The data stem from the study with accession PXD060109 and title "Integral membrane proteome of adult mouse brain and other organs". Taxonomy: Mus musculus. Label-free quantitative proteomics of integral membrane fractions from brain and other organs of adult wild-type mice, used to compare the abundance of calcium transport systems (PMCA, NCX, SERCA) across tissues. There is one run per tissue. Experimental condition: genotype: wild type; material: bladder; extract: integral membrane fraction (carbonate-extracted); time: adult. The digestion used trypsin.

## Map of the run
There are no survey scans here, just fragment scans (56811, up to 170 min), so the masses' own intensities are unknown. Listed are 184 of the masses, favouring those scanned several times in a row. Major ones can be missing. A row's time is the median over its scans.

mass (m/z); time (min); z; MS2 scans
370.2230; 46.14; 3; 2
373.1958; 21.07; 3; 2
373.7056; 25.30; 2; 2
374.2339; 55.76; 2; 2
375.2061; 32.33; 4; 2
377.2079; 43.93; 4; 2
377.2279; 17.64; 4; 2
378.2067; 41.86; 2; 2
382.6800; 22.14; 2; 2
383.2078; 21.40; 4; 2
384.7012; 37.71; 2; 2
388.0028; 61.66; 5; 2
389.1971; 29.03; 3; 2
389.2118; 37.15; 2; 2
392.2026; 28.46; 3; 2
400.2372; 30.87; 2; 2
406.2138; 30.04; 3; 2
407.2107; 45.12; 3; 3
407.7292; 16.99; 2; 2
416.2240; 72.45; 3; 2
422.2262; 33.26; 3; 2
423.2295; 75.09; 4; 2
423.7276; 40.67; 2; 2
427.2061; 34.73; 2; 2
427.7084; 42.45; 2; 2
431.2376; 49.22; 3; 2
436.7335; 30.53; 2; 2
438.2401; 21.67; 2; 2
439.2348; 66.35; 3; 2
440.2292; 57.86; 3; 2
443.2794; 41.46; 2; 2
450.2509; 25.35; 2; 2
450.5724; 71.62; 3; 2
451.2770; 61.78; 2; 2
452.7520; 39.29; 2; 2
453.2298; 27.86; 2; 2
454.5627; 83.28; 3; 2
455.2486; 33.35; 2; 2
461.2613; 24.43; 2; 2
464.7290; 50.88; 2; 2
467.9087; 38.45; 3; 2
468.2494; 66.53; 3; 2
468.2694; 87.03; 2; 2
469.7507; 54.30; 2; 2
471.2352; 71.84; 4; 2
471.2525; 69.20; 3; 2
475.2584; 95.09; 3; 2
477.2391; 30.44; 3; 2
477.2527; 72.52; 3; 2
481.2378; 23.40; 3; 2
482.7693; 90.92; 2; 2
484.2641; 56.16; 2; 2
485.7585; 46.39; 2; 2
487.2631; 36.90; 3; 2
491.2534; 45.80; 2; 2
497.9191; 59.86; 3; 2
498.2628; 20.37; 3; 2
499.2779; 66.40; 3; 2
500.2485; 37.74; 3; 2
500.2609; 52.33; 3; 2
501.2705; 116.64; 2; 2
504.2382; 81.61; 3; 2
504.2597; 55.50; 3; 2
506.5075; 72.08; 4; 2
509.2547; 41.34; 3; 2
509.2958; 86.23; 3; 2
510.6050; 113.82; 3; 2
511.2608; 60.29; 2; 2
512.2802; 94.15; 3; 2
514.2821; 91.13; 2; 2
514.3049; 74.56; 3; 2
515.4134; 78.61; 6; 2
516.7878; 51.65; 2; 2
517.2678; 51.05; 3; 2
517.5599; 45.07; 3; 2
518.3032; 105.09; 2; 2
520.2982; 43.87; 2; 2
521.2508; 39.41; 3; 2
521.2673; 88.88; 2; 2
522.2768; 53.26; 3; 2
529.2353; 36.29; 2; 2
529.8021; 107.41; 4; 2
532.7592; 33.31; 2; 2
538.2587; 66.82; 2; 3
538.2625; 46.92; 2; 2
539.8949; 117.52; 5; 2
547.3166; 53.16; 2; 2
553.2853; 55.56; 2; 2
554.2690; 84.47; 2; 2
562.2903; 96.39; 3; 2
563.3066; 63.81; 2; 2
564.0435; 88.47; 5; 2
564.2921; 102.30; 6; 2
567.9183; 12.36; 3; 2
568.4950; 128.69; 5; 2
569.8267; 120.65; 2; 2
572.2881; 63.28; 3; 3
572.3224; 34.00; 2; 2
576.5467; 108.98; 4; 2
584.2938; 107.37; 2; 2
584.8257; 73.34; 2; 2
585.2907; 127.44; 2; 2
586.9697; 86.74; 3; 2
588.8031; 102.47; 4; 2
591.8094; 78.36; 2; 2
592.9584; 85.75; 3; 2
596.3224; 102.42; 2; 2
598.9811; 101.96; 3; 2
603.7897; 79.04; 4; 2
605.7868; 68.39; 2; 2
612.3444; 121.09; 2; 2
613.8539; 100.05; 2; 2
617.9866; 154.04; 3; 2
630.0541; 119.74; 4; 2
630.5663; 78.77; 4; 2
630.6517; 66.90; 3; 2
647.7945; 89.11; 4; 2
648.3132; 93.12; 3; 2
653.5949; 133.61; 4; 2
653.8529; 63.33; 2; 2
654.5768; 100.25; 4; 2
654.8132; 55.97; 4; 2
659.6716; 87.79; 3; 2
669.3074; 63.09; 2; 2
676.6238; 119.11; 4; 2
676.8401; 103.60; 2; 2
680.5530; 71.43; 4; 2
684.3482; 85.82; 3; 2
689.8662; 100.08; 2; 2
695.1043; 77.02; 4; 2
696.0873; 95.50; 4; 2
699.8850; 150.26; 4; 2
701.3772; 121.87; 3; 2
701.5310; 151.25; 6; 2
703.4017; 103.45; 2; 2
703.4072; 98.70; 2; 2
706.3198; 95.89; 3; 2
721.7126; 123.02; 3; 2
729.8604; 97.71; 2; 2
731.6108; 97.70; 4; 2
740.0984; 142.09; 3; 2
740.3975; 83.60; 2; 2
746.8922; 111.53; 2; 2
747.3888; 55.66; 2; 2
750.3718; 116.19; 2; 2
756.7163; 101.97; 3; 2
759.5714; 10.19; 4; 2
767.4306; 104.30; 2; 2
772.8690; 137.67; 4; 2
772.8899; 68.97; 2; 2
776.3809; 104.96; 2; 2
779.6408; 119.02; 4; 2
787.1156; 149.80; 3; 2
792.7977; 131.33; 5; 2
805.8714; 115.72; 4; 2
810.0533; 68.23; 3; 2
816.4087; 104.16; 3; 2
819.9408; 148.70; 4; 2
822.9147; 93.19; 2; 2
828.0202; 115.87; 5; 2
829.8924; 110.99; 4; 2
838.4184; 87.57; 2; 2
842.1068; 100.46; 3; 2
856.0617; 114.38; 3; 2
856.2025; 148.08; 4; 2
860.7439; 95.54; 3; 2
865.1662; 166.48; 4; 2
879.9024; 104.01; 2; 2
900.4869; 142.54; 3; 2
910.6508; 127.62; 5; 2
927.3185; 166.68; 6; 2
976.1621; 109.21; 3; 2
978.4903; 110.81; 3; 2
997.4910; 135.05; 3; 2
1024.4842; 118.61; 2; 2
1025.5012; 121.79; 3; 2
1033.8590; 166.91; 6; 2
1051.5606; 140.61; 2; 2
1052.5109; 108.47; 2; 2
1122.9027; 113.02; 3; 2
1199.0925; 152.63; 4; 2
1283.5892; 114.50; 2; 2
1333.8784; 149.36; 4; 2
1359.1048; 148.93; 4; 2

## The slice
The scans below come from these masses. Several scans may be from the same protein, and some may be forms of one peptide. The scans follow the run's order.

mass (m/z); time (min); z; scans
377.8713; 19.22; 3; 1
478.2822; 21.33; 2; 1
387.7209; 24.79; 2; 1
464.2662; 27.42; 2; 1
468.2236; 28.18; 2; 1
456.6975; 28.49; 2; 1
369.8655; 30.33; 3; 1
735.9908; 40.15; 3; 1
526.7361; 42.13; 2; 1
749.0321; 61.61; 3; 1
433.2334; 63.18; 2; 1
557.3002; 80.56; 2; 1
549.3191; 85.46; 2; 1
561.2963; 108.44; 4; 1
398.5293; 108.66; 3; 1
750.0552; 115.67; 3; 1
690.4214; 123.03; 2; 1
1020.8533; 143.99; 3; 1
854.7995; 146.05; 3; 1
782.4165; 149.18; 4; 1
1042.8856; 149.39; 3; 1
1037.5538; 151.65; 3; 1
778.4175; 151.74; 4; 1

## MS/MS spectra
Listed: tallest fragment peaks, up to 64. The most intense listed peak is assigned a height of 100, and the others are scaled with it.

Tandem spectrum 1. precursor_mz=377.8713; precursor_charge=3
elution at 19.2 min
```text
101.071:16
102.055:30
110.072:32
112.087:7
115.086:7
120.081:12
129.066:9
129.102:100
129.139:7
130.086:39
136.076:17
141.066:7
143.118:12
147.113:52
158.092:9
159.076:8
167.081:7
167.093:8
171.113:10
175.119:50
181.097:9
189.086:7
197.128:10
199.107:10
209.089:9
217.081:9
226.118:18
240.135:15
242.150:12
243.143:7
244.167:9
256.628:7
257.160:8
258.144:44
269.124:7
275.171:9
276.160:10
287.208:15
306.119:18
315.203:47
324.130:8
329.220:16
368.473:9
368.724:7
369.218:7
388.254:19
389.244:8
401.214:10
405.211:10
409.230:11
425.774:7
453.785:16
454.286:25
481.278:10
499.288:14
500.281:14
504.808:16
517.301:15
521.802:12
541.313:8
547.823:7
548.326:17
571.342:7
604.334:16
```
Best hit: NKPTSSELQK
Confidence: 99%
Runners-up: none in contention
Annotated peaks: [(129.102, "y1-H2O"), (147.113, "y1"), (258.144, "y2-NH3"), (130.086, "y1-NH3"), (102.055, "immonium E"), (388.254, "y3"), (226.118, "b2-NH3"), (101.071, "immonium Q"), (604.334, "y5"), (517.301, "y4"), (500.281, "y4-NH3"), (499.288, "y4-H2O"), (275.171, "y2"), (257.160, "y2-H2O"), (243.143, "b2")]

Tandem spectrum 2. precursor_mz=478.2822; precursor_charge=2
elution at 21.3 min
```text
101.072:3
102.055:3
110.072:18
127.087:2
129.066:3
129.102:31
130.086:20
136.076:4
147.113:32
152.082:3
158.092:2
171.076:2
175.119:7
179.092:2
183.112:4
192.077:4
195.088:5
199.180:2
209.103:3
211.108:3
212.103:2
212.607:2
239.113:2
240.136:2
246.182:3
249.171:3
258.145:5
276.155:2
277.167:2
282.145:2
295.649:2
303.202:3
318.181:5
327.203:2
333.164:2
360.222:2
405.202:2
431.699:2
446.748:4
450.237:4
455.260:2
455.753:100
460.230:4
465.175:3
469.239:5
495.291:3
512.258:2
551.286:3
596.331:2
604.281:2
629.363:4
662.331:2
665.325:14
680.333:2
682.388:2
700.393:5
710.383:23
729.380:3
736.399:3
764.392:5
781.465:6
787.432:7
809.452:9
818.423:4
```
Best hit: KELQPGGVK
Confidence: 98%
Runners-up: none in contention
Annotated peaks: [(147.113, "y1"), (129.102, "y1-H2O"), (710.383, "b7"), (130.086, "y1-NH3"), (809.452, "b8"), (318.181, "b6-H2O++"), (258.145, "b2"), (102.055, "immonium E"), (246.182, "y2"), (101.072, "immonium Q"), (303.202, "y3"), (360.222, "y4"), (212.103, "PGG internal"), (240.136, "b2-H2O"), (682.388, "a7")]

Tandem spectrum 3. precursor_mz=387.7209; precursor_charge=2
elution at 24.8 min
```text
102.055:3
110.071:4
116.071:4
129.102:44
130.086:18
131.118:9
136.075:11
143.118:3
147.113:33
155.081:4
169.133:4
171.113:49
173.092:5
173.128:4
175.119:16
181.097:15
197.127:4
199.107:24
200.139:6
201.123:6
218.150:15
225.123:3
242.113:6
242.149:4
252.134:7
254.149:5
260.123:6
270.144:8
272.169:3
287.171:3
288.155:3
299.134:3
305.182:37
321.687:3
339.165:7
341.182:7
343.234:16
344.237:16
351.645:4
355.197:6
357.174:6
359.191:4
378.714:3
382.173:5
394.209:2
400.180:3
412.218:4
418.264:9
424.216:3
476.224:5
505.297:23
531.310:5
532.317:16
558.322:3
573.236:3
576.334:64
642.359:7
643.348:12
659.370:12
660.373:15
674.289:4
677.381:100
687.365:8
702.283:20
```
Best hit: LENLSAK
Confidence: 90%
Runners-up: none in contention
Annotated peaks: [(129.102, "y1-H2O"), (305.182, "y3"), (147.113, "y1"), (130.086, "y1-NH3"), (218.150, "y2"), (643.348, "y6-H2O"), (418.264, "y4"), (339.165, "b3-H2O"), (357.174, "b3"), (200.139, "y2-H2O"), (201.123, "y2-NH3"), (225.123, "b2-H2O"), (288.155, "y3-NH3"), (378.714, "parent-H2O++"), (102.055, "immonium E"), (287.171, "y3-H2O")]

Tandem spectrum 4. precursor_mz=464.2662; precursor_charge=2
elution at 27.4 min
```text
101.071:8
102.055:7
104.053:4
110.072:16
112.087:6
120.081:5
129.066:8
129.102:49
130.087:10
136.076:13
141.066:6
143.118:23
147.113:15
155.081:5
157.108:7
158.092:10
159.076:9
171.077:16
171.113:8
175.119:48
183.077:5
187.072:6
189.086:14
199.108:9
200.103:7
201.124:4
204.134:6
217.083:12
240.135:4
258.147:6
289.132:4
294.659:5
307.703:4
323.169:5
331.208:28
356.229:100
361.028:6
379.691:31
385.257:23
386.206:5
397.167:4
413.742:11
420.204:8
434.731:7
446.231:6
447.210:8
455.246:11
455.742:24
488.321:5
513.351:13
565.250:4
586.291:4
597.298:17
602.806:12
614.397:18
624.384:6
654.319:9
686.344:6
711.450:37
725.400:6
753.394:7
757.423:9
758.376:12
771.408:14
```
Best hit: TDPTKPIR
Confidence: 99%
Runners-up: none in contention
Annotated peaks: [(356.229, "y6++"), (175.119, "y1"), (711.450, "y6"), (385.257, "y3"), (614.397, "y5"), (189.086, "a2"), (513.351, "y4"), (217.083, "b2"), (413.742, "y7++"), (158.092, "y1-NH3"), (157.108, "y1-H2O"), (112.087, "immonium R-NH3"), (307.703, "y5++")]

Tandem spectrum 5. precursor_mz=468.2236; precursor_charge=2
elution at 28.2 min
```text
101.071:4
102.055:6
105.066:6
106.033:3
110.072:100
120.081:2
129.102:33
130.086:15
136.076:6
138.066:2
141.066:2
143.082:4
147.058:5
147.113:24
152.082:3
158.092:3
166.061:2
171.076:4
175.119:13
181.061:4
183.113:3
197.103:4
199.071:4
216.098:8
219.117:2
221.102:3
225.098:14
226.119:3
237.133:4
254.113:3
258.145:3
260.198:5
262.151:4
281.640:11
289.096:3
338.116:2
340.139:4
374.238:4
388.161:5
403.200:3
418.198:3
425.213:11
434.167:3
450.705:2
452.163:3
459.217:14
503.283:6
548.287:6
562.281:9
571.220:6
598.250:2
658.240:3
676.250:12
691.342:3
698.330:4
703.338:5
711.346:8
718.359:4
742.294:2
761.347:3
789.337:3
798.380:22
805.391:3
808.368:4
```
Best hit: HSYC(pam)NLK
Confidence: 90%
Runners-up: none in contention
Annotated peaks: [(110.072, "immonium H"), (129.102, "y1-H2O"), (147.113, "y1"), (798.380, "y6"), (130.086, "y1-NH3"), (459.217, "parent-H2O++"), (225.098, "b2"), (676.250, "b5"), (711.346, "y5"), (136.076, "immonium Y"), (548.287, "y4"), (388.161, "b3"), (260.198, "y2"), (374.238, "y3"), (197.103, "a2"), (289.096, "C(pam)N internal"), (658.240, "b5-H2O"), (789.337, "b6"), (338.116, "YC(pam) internal")]

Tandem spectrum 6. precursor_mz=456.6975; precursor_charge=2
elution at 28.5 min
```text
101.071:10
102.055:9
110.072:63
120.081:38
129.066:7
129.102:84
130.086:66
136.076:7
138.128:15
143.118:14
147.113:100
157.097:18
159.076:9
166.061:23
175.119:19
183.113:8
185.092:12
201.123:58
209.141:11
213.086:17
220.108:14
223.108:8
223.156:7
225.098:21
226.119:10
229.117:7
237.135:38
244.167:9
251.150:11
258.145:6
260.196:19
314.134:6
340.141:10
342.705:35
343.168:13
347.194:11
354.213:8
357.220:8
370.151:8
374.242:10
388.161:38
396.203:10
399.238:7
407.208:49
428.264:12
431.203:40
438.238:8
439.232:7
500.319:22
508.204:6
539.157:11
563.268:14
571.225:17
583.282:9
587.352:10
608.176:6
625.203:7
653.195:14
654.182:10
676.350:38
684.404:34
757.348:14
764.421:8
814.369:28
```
Compared with scan 5, the neutral mass is about 23.05 Da lighter. Recurring here: that scan's b2, b3, y1, y2 and y3. Moved by the same mass: that scan's b5 to 653.195.
Best hit: HSYC(triox)NLK
Confidence: 90%
Runners-up: none in contention
Annotated peaks: [(147.113, "y1"), (129.102, "y1-H2O"), (130.086, "y1-NH3"), (110.072, "immonium H"), (388.161, "b3"), (225.098, "b2"), (260.196, "y2"), (653.195, "b5"), (539.157, "b4"), (374.242, "y3"), (370.151, "b3-H2O"), (136.076, "immonium Y"), (625.203, "a5"), (508.204, "y4-NH3")]

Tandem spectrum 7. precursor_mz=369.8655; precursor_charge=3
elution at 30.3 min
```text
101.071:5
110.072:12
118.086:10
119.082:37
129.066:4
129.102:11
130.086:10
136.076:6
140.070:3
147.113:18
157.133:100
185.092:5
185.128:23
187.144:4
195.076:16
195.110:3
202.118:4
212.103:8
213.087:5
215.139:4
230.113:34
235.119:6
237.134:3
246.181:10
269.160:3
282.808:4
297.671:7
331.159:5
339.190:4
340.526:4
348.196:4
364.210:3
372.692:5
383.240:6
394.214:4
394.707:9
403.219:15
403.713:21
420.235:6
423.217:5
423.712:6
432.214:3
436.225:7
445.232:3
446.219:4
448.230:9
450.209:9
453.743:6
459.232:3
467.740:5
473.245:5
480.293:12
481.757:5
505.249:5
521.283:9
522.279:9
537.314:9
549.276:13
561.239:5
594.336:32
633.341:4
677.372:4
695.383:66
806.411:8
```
Best hit: RYQGKEEVV
Confidence: 90%
Runners-up: none in contention
Annotated peaks: [(118.086, "y1"), (448.230, "b3"), (394.707, "y7++"), (420.235, "a3"), (136.076, "immonium Y"), (101.071, "immonium Q"), (505.249, "b4"), (372.692, "b6-H2O++"), (446.219, "b7++"), (633.341, "b5")]
Probable co-eluting peptide: ALTQTGGPHVK (3+, m/z 370.21): y1 147.113, b2 185.128, y2 246.181, y3 383.240, y4 480.293, y5 537.314, y6 594.336, y7 695.383

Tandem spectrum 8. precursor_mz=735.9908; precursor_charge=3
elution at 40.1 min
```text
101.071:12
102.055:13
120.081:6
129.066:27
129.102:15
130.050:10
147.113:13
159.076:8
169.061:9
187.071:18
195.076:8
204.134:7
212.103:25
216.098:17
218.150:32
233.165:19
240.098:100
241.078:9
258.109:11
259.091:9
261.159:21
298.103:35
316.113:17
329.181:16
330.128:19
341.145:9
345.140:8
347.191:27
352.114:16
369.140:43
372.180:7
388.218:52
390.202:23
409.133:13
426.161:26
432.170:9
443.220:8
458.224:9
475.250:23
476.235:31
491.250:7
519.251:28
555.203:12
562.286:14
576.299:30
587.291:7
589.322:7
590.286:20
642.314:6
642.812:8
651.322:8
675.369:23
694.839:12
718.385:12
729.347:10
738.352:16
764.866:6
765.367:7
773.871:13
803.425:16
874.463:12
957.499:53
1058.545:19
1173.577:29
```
Best hit: unidentified

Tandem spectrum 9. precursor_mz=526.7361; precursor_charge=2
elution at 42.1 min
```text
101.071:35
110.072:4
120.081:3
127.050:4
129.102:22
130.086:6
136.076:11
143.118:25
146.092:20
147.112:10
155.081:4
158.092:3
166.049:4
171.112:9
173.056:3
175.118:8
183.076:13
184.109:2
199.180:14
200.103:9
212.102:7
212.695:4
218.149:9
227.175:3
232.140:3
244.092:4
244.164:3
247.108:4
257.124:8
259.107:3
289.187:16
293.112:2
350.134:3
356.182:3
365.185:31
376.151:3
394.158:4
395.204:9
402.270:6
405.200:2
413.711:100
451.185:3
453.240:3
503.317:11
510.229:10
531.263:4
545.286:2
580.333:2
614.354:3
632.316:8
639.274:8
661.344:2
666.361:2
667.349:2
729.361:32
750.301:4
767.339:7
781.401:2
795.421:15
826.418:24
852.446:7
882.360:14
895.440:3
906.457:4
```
Best hit: GLDQEDYGR
Confidence: 99%
Runners-up: none in contention
Annotated peaks: [(101.071, "immonium Q"), (143.118, "a2"), (882.360, "y7"), (136.076, "immonium Y"), (510.229, "y4"), (395.204, "y3"), (171.112, "b2"), (175.118, "y1"), (639.274, "y5"), (767.339, "y6"), (750.301, "y6-NH3"), (247.108, "y4-NH3++"), (232.140, "y2"), (158.092, "y1-NH3")]

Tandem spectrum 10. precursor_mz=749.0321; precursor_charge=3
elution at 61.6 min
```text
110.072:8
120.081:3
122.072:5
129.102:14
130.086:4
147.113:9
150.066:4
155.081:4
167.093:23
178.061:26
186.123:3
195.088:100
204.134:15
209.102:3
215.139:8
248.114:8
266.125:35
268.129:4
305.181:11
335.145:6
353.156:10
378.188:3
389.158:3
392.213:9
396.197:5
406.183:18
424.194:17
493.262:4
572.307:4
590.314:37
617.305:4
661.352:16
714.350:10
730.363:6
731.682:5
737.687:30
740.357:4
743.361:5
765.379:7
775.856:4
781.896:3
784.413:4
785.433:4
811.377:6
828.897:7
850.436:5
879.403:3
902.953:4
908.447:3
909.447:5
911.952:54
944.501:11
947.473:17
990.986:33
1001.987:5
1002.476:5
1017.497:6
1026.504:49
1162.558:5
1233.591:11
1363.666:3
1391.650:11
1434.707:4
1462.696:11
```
Best hit: EISTDGLGGGDC(cam)LKKPGGAGEAR
Confidence: 60%
Runners-up: none of these - 40%
Annotated peaks: [(714.350, "y8"), (215.139, "a2"), (765.379, "y16++"), (743.361, "parent-NH3+++"), (1001.987, "y21++"), (850.436, "y18++"), (617.305, "y7")]

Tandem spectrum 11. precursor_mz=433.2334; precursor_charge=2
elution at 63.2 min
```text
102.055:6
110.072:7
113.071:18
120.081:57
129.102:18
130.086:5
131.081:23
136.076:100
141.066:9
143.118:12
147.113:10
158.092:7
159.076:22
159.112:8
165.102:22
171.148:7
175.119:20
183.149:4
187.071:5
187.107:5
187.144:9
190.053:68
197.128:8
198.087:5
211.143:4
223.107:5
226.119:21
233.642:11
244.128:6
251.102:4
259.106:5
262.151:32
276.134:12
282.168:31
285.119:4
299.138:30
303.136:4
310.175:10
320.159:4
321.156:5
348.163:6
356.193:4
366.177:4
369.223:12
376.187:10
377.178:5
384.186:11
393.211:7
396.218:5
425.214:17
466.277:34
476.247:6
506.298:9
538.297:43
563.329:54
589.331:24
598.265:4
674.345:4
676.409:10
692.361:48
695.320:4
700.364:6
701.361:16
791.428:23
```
Best hit: (ac)-M(ox)LPPPPR
Confidence: 99%
Runners-up: none in contention
Annotated peaks: [(190.053, "b1"), (563.329, "y5"), (466.277, "y4"), (282.168, "y5++"), (175.119, "y1"), (369.223, "y3"), (233.642, "y4++"), (676.409, "y6"), (158.092, "y1-NH3"), (303.136, "b2")]

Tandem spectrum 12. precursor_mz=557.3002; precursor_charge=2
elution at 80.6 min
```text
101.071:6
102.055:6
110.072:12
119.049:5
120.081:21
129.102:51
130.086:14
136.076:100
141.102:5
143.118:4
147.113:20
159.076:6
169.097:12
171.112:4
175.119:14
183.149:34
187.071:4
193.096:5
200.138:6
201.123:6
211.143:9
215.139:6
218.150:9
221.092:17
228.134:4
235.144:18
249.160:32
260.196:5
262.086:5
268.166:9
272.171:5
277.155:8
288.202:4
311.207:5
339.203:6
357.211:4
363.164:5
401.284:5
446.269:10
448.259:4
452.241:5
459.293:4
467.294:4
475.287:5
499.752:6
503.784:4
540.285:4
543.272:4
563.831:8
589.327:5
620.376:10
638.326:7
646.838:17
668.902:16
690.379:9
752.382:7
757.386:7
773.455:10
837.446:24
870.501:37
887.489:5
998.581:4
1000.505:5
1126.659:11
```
Best hit: LYFTNLQSK
Confidence: 99%
Runners-up: none in contention
Annotated peaks: [(136.076, "immonium Y"), (129.102, "y1-H2O"), (249.160, "a2"), (837.446, "y7"), (120.081, "immonium F"), (147.113, "y1"), (130.086, "y1-NH3"), (690.379, "y6"), (277.155, "b2"), (101.071, "immonium Q"), (1000.505, "y8"), (475.287, "y4"), (363.164, "FTN internal"), (589.327, "y5")]

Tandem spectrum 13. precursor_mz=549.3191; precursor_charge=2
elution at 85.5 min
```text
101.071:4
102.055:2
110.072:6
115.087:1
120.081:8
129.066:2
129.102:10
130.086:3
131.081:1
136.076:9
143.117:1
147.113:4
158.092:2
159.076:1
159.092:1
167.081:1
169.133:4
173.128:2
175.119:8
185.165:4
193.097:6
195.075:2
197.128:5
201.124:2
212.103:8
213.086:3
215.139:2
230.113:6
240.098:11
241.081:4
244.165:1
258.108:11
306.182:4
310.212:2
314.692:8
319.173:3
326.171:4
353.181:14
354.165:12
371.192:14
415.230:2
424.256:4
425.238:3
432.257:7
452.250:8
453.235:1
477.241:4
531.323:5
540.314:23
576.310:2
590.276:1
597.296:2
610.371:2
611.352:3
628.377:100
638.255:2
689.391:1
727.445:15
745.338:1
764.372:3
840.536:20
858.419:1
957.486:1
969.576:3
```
Best hit: QELVPVLGSR
Confidence: 99%
Runners-up: none in contention
Annotated peaks: [(628.377, "y6"), (540.314, "parent-H2O++"), (840.536, "y8"), (727.445, "y7"), (353.181, "b3-H2O"), (371.192, "b3"), (354.165, "b3-NH3"), (258.108, "b2"), (240.098, "b2-H2O"), (175.119, "y1"), (314.692, "y6++"), (452.250, "b4-H2O"), (432.257, "y4"), (230.113, "a2"), (197.128, "VP internal"), (531.323, "y5"), (101.071, "a1"), (169.133, "VP-CO internal"), (241.081, "b2-NH3"), (306.182, "y6-NH3++"), (611.352, "y6-NH3"), (319.173, "y3"), (969.576, "y9"), (610.371, "y6-H2O"), (415.230, "y4-NH3"), (102.055, "immonium E"), (158.092, "y1-NH3"), (310.212, "LVP internal"), (453.235, "b4-NH3")]

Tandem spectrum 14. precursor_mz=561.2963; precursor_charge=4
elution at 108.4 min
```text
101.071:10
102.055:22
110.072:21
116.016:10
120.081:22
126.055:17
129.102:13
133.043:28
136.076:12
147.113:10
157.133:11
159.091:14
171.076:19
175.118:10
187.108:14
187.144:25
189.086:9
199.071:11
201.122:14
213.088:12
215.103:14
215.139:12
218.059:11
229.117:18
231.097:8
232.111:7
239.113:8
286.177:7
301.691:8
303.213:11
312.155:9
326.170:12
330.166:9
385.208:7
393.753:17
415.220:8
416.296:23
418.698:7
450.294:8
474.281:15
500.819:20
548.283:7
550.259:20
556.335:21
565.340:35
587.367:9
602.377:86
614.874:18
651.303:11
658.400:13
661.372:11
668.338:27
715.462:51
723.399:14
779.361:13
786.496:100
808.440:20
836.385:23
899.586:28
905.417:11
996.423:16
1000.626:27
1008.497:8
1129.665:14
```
Best hit: ESTIHTQGC(cam)VETIAIWLRK
Confidence: 98%
Runners-up: none in contention
Annotated peaks: [(786.496, "y6"), (602.377, "y4"), (715.462, "y5"), (565.340, "y9++"), (133.043, "immonium C(cam)"), (899.586, "y7"), (1000.626, "y8"), (187.144, "TI-CO internal"), (836.385, "b8-H2O"), (416.296, "y3"), (102.055, "a1"), (110.072, "immonium H"), (556.335, "y9-H2O++"), (500.819, "y8++"), (550.259, "b5-H2O"), (229.117, "VE internal"), (614.874, "y10++"), (393.753, "y6++"), (996.423, "b9-H2O"), (723.399, "y12++"), (159.091, "immonium W"), (1129.665, "y9"), (201.122, "VE-CO internal"), (779.361, "b7-H2O"), (129.102, "y1-H2O"), (215.139, "TI internal"), (213.088, "ET-H2O internal"), (651.303, "b6-H2O"), (905.417, "b16-NH3++"), (199.071, "b2-H2O"), (218.059, "GC(cam) internal"), (303.213, "y2"), (147.113, "y1"), (101.071, "immonium Q"), (189.086, "a2"), (312.155, "VET-H2O internal"), (330.166, "VET internal"), (450.294, "y7++"), (301.691, "y4++"), (231.097, "ET internal"), (239.113, "HT internal"), (415.220, "ETIA internal"), (418.698, "b8-H2O++"), (286.177, "TIA internal")]

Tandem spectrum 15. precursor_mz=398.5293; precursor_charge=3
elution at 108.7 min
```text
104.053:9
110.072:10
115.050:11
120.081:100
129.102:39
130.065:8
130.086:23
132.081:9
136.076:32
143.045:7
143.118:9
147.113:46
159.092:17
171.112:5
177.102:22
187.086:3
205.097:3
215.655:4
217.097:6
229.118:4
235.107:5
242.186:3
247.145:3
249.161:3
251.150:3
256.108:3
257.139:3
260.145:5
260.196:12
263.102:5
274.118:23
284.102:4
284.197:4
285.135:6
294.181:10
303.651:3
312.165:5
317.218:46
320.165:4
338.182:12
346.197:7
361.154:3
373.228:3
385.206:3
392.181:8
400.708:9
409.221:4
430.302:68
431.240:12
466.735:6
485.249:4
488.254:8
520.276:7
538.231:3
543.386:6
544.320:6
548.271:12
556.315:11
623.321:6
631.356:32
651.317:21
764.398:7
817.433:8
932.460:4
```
Best hit: GGFDWSLHFK
Confidence: 99%
Runners-up: none in contention
Annotated peaks: [(120.081, "immonium F"), (147.113, "y1"), (129.102, "y1-H2O"), (631.356, "y5"), (130.086, "y1-NH3"), (159.092, "immonium W"), (338.182, "SLH internal"), (431.240, "y3"), (115.050, "b2"), (110.072, "immonium H"), (294.181, "y2"), (400.708, "y6-NH3++"), (817.433, "y6"), (466.735, "y7++"), (544.320, "y4"), (932.460, "y7"), (409.221, "y6++"), (485.249, "SLHF internal")]
Probable co-eluting peptide: MKLDYILGLK (3+, m/z 398.57): y2 260.196, y3 317.218, b3 373.228, y4 430.302, b4 488.254, y5 543.386, b5 651.317, b6 764.398

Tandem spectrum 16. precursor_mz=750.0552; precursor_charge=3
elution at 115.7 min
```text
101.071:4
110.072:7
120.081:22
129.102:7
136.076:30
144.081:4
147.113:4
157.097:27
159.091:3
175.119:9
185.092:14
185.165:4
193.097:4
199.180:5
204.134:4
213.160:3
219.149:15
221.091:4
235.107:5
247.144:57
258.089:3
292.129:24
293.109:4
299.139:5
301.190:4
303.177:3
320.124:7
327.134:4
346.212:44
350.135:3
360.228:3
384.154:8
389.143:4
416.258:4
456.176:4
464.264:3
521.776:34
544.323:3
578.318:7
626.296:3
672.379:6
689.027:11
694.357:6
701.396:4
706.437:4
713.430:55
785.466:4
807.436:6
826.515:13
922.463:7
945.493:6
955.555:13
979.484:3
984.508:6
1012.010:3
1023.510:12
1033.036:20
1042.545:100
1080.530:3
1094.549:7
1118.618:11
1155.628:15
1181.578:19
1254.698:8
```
Best hit: SPPPAQAWLFSDHLIQQQGK
Confidence: 60%
Runners-up: none of these - 40%
Annotated peaks: [(157.097, "a2"), (120.081, "immonium F"), (185.092, "b2"), (129.102, "y1-H2O"), (110.072, "immonium H"), (701.396, "y6"), (204.134, "y2"), (101.071, "immonium Q"), (147.113, "y1"), (159.091, "immonium W")]
Probable co-eluting peptide: VFVLPC(cam)IQQIQR (2+, m/z 750.92): y1 175.119, b2 247.144, y2 303.177, b3 346.212, y4 544.323, y5 672.379, y6 785.466, y7 945.493, y8 1042.545, y9 1155.628, y10 1254.698

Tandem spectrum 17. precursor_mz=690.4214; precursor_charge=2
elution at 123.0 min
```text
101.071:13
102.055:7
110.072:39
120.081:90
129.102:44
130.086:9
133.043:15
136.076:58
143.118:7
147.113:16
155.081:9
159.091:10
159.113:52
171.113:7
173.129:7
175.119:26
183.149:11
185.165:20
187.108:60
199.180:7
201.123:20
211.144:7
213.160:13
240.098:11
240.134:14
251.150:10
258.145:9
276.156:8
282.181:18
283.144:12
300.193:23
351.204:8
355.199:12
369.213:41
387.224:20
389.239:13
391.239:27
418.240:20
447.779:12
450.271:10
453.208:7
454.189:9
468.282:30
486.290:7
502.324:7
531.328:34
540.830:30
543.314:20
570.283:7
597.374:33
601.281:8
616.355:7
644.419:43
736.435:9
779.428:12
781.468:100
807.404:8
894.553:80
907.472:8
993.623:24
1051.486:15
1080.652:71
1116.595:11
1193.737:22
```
Best hit: SVISVIHLITAAR
Confidence: 99%
Runners-up: none in contention
Annotated peaks: [(781.468, "y7"), (894.553, "y8"), (1080.652, "y10"), (187.108, "b2"), (159.113, "a2"), (369.213, "b4-H2O"), (110.072, "immonium H"), (531.328, "y5"), (597.374, "y11++"), (540.830, "y10++"), (468.282, "b5-H2O"), (391.239, "y7++"), (175.119, "y1"), (993.623, "y9"), (300.193, "b3"), (1193.737, "y11"), (418.240, "y4"), (185.165, "VI-CO internal"), (387.224, "b4"), (201.123, "IS internal"), (282.181, "b3-H2O"), (213.160, "VI internal"), (447.779, "y8++"), (251.150, "IH internal"), (736.435, "b7"), (173.129, "IS-CO internal"), (486.290, "b5")]
Probable co-eluting peptide: YRGPGIYEDLQNYILEK (3+, m/z 691.02): y1 147.113, y2 276.156, y3 389.239, y4 502.324, y6 779.428, b9 1051.486

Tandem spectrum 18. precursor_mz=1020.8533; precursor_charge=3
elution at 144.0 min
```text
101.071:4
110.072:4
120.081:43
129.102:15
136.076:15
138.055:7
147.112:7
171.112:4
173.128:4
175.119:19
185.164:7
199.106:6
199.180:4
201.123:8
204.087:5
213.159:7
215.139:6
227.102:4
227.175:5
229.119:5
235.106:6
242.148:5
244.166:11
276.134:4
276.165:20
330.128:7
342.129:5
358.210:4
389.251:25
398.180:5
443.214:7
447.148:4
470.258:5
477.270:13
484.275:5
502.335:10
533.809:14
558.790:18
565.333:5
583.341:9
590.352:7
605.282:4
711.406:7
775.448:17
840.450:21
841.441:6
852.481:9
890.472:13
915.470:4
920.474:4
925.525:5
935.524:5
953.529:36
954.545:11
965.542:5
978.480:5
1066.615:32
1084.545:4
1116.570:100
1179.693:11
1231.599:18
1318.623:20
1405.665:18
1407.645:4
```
Best hit: TPASLIQEIILVDDFSSDPEDC(cam)LLLTR
Confidence: 99%
Runners-up: none in contention
Annotated peaks: [(1116.570, "y9"), (120.081, "immonium F"), (953.529, "b9"), (1066.615, "b10"), (389.251, "y3"), (840.450, "b8"), (276.165, "y2"), (1318.623, "y11"), (175.119, "y1"), (558.790, "y9++"), (1405.665, "y12"), (1231.599, "y10"), (775.448, "y6"), (890.472, "y7"), (1179.693, "b11"), (502.335, "y4"), (583.341, "b6"), (201.123, "SL internal"), (330.128, "VDD internal"), (711.406, "b7"), (443.214, "LVDD internal"), (213.159, "LV internal"), (185.164, "LV-CO internal"), (215.139, "LT internal"), (199.106, "b2"), (235.106, "FS internal"), (565.333, "b6-H2O"), (470.258, "b5"), (227.175, "LI internal"), (484.275, "LIQE internal"), (342.129, "DPE internal"), (935.524, "b9-H2O"), (242.148, "a3"), (173.128, "SL-CO internal"), (101.071, "immonium Q"), (199.180, "LI-CO internal"), (171.112, "a2"), (227.102, "PE internal")]

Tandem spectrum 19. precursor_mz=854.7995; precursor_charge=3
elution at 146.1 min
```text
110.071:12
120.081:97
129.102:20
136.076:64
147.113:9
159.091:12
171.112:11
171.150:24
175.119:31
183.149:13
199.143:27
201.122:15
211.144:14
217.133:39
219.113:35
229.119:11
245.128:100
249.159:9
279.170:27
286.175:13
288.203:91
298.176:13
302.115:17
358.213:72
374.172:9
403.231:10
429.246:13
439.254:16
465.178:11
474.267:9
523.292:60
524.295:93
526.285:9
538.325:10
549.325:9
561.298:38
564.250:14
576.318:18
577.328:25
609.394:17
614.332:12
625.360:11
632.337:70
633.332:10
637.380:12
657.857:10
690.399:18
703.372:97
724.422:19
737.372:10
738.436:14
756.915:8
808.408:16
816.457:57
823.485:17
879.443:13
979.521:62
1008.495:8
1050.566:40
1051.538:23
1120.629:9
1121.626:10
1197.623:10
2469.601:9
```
Best hit: VVSPIIDVISLDNFAYLAASADLR
Confidence: 99%
Runners-up: none in contention
Annotated peaks: [(120.081, "immonium F"), (703.372, "y7"), (288.203, "y2"), (632.337, "y6"), (136.076, "immonium Y"), (979.521, "y9"), (816.457, "y8"), (1050.566, "y10"), (561.298, "y5"), (219.113, "FA internal"), (175.119, "y1"), (199.143, "b2"), (171.150, "a2"), (724.422, "b7"), (823.485, "b8"), (609.394, "b6"), (439.254, "PIID internal"), (201.122, "IS internal"), (211.144, "PI internal"), (286.175, "b3"), (183.149, "PI-CO internal"), (298.176, "SPI internal"), (614.332, "y6-H2O"), (229.119, "ID internal"), (1197.623, "y11"), (403.231, "y3"), (538.325, "PIIDV internal"), (474.267, "y4")]

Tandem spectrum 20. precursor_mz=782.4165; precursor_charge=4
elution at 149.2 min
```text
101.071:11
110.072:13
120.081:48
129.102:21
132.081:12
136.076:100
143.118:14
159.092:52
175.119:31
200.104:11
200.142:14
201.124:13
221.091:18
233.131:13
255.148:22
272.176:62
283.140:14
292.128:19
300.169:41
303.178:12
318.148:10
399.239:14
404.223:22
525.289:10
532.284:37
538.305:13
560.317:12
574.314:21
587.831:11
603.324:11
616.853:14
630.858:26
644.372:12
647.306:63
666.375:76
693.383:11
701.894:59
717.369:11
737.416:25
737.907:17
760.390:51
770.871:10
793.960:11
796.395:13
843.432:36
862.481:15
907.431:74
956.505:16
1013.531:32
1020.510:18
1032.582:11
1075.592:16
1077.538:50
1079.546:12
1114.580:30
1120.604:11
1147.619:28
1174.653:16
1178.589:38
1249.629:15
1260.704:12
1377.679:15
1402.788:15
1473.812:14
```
Best hit: WLVVNVAHDLLAAALYGAATGIM(ox)IDQTQR
Confidence: 99%
Runners-up: none in contention
Annotated peaks: [(136.076, "immonium Y"), (666.375, "b12++"), (907.431, "y7"), (647.306, "y5"), (272.176, "a2"), (701.894, "b13++"), (159.092, "immonium W"), (760.390, "y6"), (1077.538, "y9"), (300.169, "b2"), (1178.589, "y10"), (532.284, "y4"), (843.432, "y7-CH4SO"), (1013.531, "y9-CH4SO"), (175.119, "y1"), (1114.580, "y10-CH4SO"), (1147.619, "b10"), (630.858, "b11++"), (737.416, "b14++"), (404.223, "y3"), (574.314, "b10++"), (292.128, "YGA internal"), (221.091, "YG internal"), (1020.510, "y8"), (1377.679, "y13"), (1249.629, "y11"), (1402.788, "b13"), (1473.812, "b14"), (399.239, "b3"), (110.072, "immonium H"), (1260.704, "b11"), (303.178, "y2"), (101.071, "immonium Q"), (693.383, "b13-NH3++"), (200.104, "GAA internal"), (793.960, "b15++"), (318.148, "GIM(ox) internal"), (770.871, "y14++")]

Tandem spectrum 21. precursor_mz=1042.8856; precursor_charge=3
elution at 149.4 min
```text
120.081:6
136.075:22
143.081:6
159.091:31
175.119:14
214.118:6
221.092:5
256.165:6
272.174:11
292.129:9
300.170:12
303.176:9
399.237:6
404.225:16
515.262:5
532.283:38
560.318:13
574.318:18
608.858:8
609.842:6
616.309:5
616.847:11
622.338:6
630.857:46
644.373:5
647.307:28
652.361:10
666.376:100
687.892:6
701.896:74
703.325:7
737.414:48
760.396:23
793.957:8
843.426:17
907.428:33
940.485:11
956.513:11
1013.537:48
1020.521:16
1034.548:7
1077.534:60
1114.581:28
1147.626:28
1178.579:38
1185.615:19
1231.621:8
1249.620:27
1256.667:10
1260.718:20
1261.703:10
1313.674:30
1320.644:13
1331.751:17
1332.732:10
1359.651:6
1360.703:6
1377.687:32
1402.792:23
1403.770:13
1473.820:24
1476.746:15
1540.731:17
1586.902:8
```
The same neutral mass as scan 20, at another charge and at about the same time. Shared peaks include scan 20's y5, y6, y7, y8, y9, y10, y11 and y13.
Best hit: WLVVNVAHDLLAAALYGAATGIM(ox)IDQTQR
Confidence: 99%
Runners-up: none in contention
Annotated peaks: [(666.376, "b12++"), (701.896, "b13++"), (1077.534, "y9"), (737.414, "b14++"), (1013.537, "y9-CH4SO"), (630.857, "b11++"), (1178.579, "y10"), (532.283, "y4"), (907.428, "y7"), (1377.687, "y13"), (159.091, "immonium W"), (1313.674, "y13-CH4SO"), (1114.581, "y10-CH4SO"), (647.307, "y5"), (1147.626, "b10"), (1249.620, "y11"), (1473.820, "b14"), (1402.792, "b13"), (760.396, "y6"), (136.075, "immonium Y"), (1260.718, "b11"), (1185.615, "y11-CH4SO"), (574.318, "b10++"), (1331.751, "b12"), (1540.731, "y14"), (843.426, "y7-CH4SO"), (1020.521, "y8"), (404.225, "y3"), (1476.746, "y14-CH4SO"), (175.119, "y1"), (1320.644, "y12"), (300.170, "b2"), (956.513, "y8-CH4SO"), (272.174, "a2"), (1256.667, "y12-CH4SO"), (292.129, "YGA internal"), (303.176, "y2"), (1586.902, "b15"), (793.957, "b15++"), (1231.621, "y11-H2O"), (1034.548, "b9"), (214.118, "VN internal"), (1359.651, "y13-H2O"), (143.081, "AA internal"), (399.237, "b3"), (256.165, "LAA internal"), (622.338, "b11-NH3++"), (515.262, "y4-NH3"), (616.309, "y11-H2O++"), (221.092, "YG internal")]

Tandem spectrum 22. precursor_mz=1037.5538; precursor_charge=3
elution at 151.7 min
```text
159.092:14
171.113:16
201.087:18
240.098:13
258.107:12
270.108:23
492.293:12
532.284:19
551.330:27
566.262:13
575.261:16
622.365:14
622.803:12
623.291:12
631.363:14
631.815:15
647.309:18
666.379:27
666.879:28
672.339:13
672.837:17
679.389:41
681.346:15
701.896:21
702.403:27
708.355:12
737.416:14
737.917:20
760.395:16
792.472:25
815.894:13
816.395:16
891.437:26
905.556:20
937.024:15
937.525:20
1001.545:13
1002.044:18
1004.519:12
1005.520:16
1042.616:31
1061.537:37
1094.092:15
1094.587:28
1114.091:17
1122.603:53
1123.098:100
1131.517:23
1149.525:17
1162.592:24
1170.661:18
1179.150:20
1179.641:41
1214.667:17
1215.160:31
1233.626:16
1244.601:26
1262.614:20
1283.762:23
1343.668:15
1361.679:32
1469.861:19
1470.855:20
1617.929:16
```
Compared with scan 21, this peptide measures about 16.00 Da lighter. The peaks in common include that scan's b12++, b13++, b14++, y4, y5 and y6. Moved by the same mass: scan 21's y7 to 891.437, y8 to 1004.519, y9 to 1061.537, y10 to 1162.592, y11 to 1233.626.
Best hit: WLVVNVAHDLLAAALYGAATGIMIDQTQR
Confidence: 90%
Runners-up: none in contention
Annotated peaks: [(1061.537, "y9"), (1361.679, "y13"), (666.879, "b12++ M+1"), (666.379, "b12++"), (702.403, "b13++ M+1"), (891.437, "y7"), (1162.592, "y10"), (701.896, "b13++"), (737.917, "b14++ M+1"), (532.284, "y4"), (647.309, "y5"), (672.837, "y13-NH3++"), (1233.626, "y11"), (760.395, "y6"), (1343.668, "y13-H2O"), (681.346, "y13++"), (159.092, "immonium W"), (737.416, "b14++"), (672.339, "y13-H2O++"), (1004.519, "y8")]

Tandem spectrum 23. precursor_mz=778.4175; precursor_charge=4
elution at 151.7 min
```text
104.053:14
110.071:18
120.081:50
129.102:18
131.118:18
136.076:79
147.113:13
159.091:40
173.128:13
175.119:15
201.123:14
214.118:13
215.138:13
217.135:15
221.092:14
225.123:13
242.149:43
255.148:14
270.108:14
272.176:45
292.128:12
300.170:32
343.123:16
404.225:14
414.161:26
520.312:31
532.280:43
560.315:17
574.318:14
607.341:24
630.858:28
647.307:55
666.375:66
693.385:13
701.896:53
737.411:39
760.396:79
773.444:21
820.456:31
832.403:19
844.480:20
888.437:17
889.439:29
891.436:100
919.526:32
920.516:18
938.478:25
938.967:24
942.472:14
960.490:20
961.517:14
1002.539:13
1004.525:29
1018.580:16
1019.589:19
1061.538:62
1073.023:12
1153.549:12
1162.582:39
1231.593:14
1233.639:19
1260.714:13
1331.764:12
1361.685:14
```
Same neutral mass as scan 22, in a different charge state and at about the same time. Recurring here: that scan's y5, y6, y7, y8, y9, y10, y11 and y13.
Best hit: WLVVNVAHDLLAAALYGAATGIMIDQTQR
Confidence: 99%
Runners-up: none in contention
Annotated peaks: [(891.436, "y7"), (136.076, "immonium Y"), (760.396, "y6"), (666.375, "b12++"), (1061.538, "y9"), (647.307, "y5"), (701.896, "b13++"), (272.176, "a2"), (532.280, "y4"), (159.091, "immonium W"), (737.411, "b14++"), (1162.582, "y10"), (300.170, "b2"), (919.526, "b8"), (1004.525, "y8"), (630.858, "b11++"), (1233.639, "y11"), (110.071, "immonium H"), (175.119, "y1"), (574.318, "b10++"), (404.225, "y3"), (1361.685, "y13"), (221.092, "YG internal"), (104.053, "immonium M"), (693.385, "b13-NH3++"), (1260.714, "b11"), (214.118, "VN internal"), (292.128, "YGA internal"), (1331.764, "b12")]

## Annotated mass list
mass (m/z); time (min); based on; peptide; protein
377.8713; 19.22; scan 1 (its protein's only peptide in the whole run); NKPTSSELQK; Pam (rests on one peptide)
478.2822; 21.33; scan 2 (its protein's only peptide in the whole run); KELQPGGVK; Ank3 (rests on one peptide)
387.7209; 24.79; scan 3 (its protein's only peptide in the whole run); LENLSAK; Tlr13 (rests on one peptide)
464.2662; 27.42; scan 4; TDPTKPIR; Galnt16
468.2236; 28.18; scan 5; HSYC(pam)NLK; Marveld1
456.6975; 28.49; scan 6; HSYC(triox)NLK; Marveld1
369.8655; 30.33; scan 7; RYQGKEEVV; Marveld1
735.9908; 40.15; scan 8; unknown; -
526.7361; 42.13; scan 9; GLDQEDYGR; Tjp2
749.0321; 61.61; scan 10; EISTDGLGGGDC(cam)LKKPGGAGEAR (uncertain); Agpat1, if the peptide is right
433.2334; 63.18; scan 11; (ac)-M(ox)LPPPPR; Marveld1
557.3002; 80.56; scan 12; LYFTNLQSK; Tmem63b
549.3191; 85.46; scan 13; QELVPVLGSR; Marveld1
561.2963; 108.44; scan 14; ESTIHTQGC(cam)VETIAIWLRK; Cd63
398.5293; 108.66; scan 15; GGFDWSLHFK; Galnt16
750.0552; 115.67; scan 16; SPPPAQAWLFSDHLIQQQGK (uncertain); Galnt16, if the peptide is right
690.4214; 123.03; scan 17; SVISVIHLITAAR; Cdipt
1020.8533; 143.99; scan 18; TPASLIQEIILVDDFSSDPEDC(cam)LLLTR; Galnt16
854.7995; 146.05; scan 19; VVSPIIDVISLDNFAYLAASADLR; Galnt16
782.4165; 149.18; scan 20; WLVVNVAHDLLAAALYGAATGIM(ox)IDQTQR; Marveld1
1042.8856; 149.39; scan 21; WLVVNVAHDLLAAALYGAATGIM(ox)IDQTQR; Marveld1
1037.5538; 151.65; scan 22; WLVVNVAHDLLAAALYGAATGIMIDQTQR; Marveld1
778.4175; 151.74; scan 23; WLVVNVAHDLLAAALYGAATGIMIDQTQR; Marveld1

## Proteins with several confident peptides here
- Scans 4, 15, 18 and 19: 4 peptides of Polypeptide N-acetylgalactosaminyltransferase 16 (Galnt16, Q9JJ61). These scans cover residues 150-176, 235-268 and 281-288 of its 558 residues. Scan 16 may belong here too.
- Scans 5, 6, 7, 11, 13, 20, 21, 22 and 23: 5 peptides of MARVEL domain-containing protein 1 (Marveld1, Q7TQJ1). These scans cover residues 1-7, 84-129 and 165-173 of its 173 residues.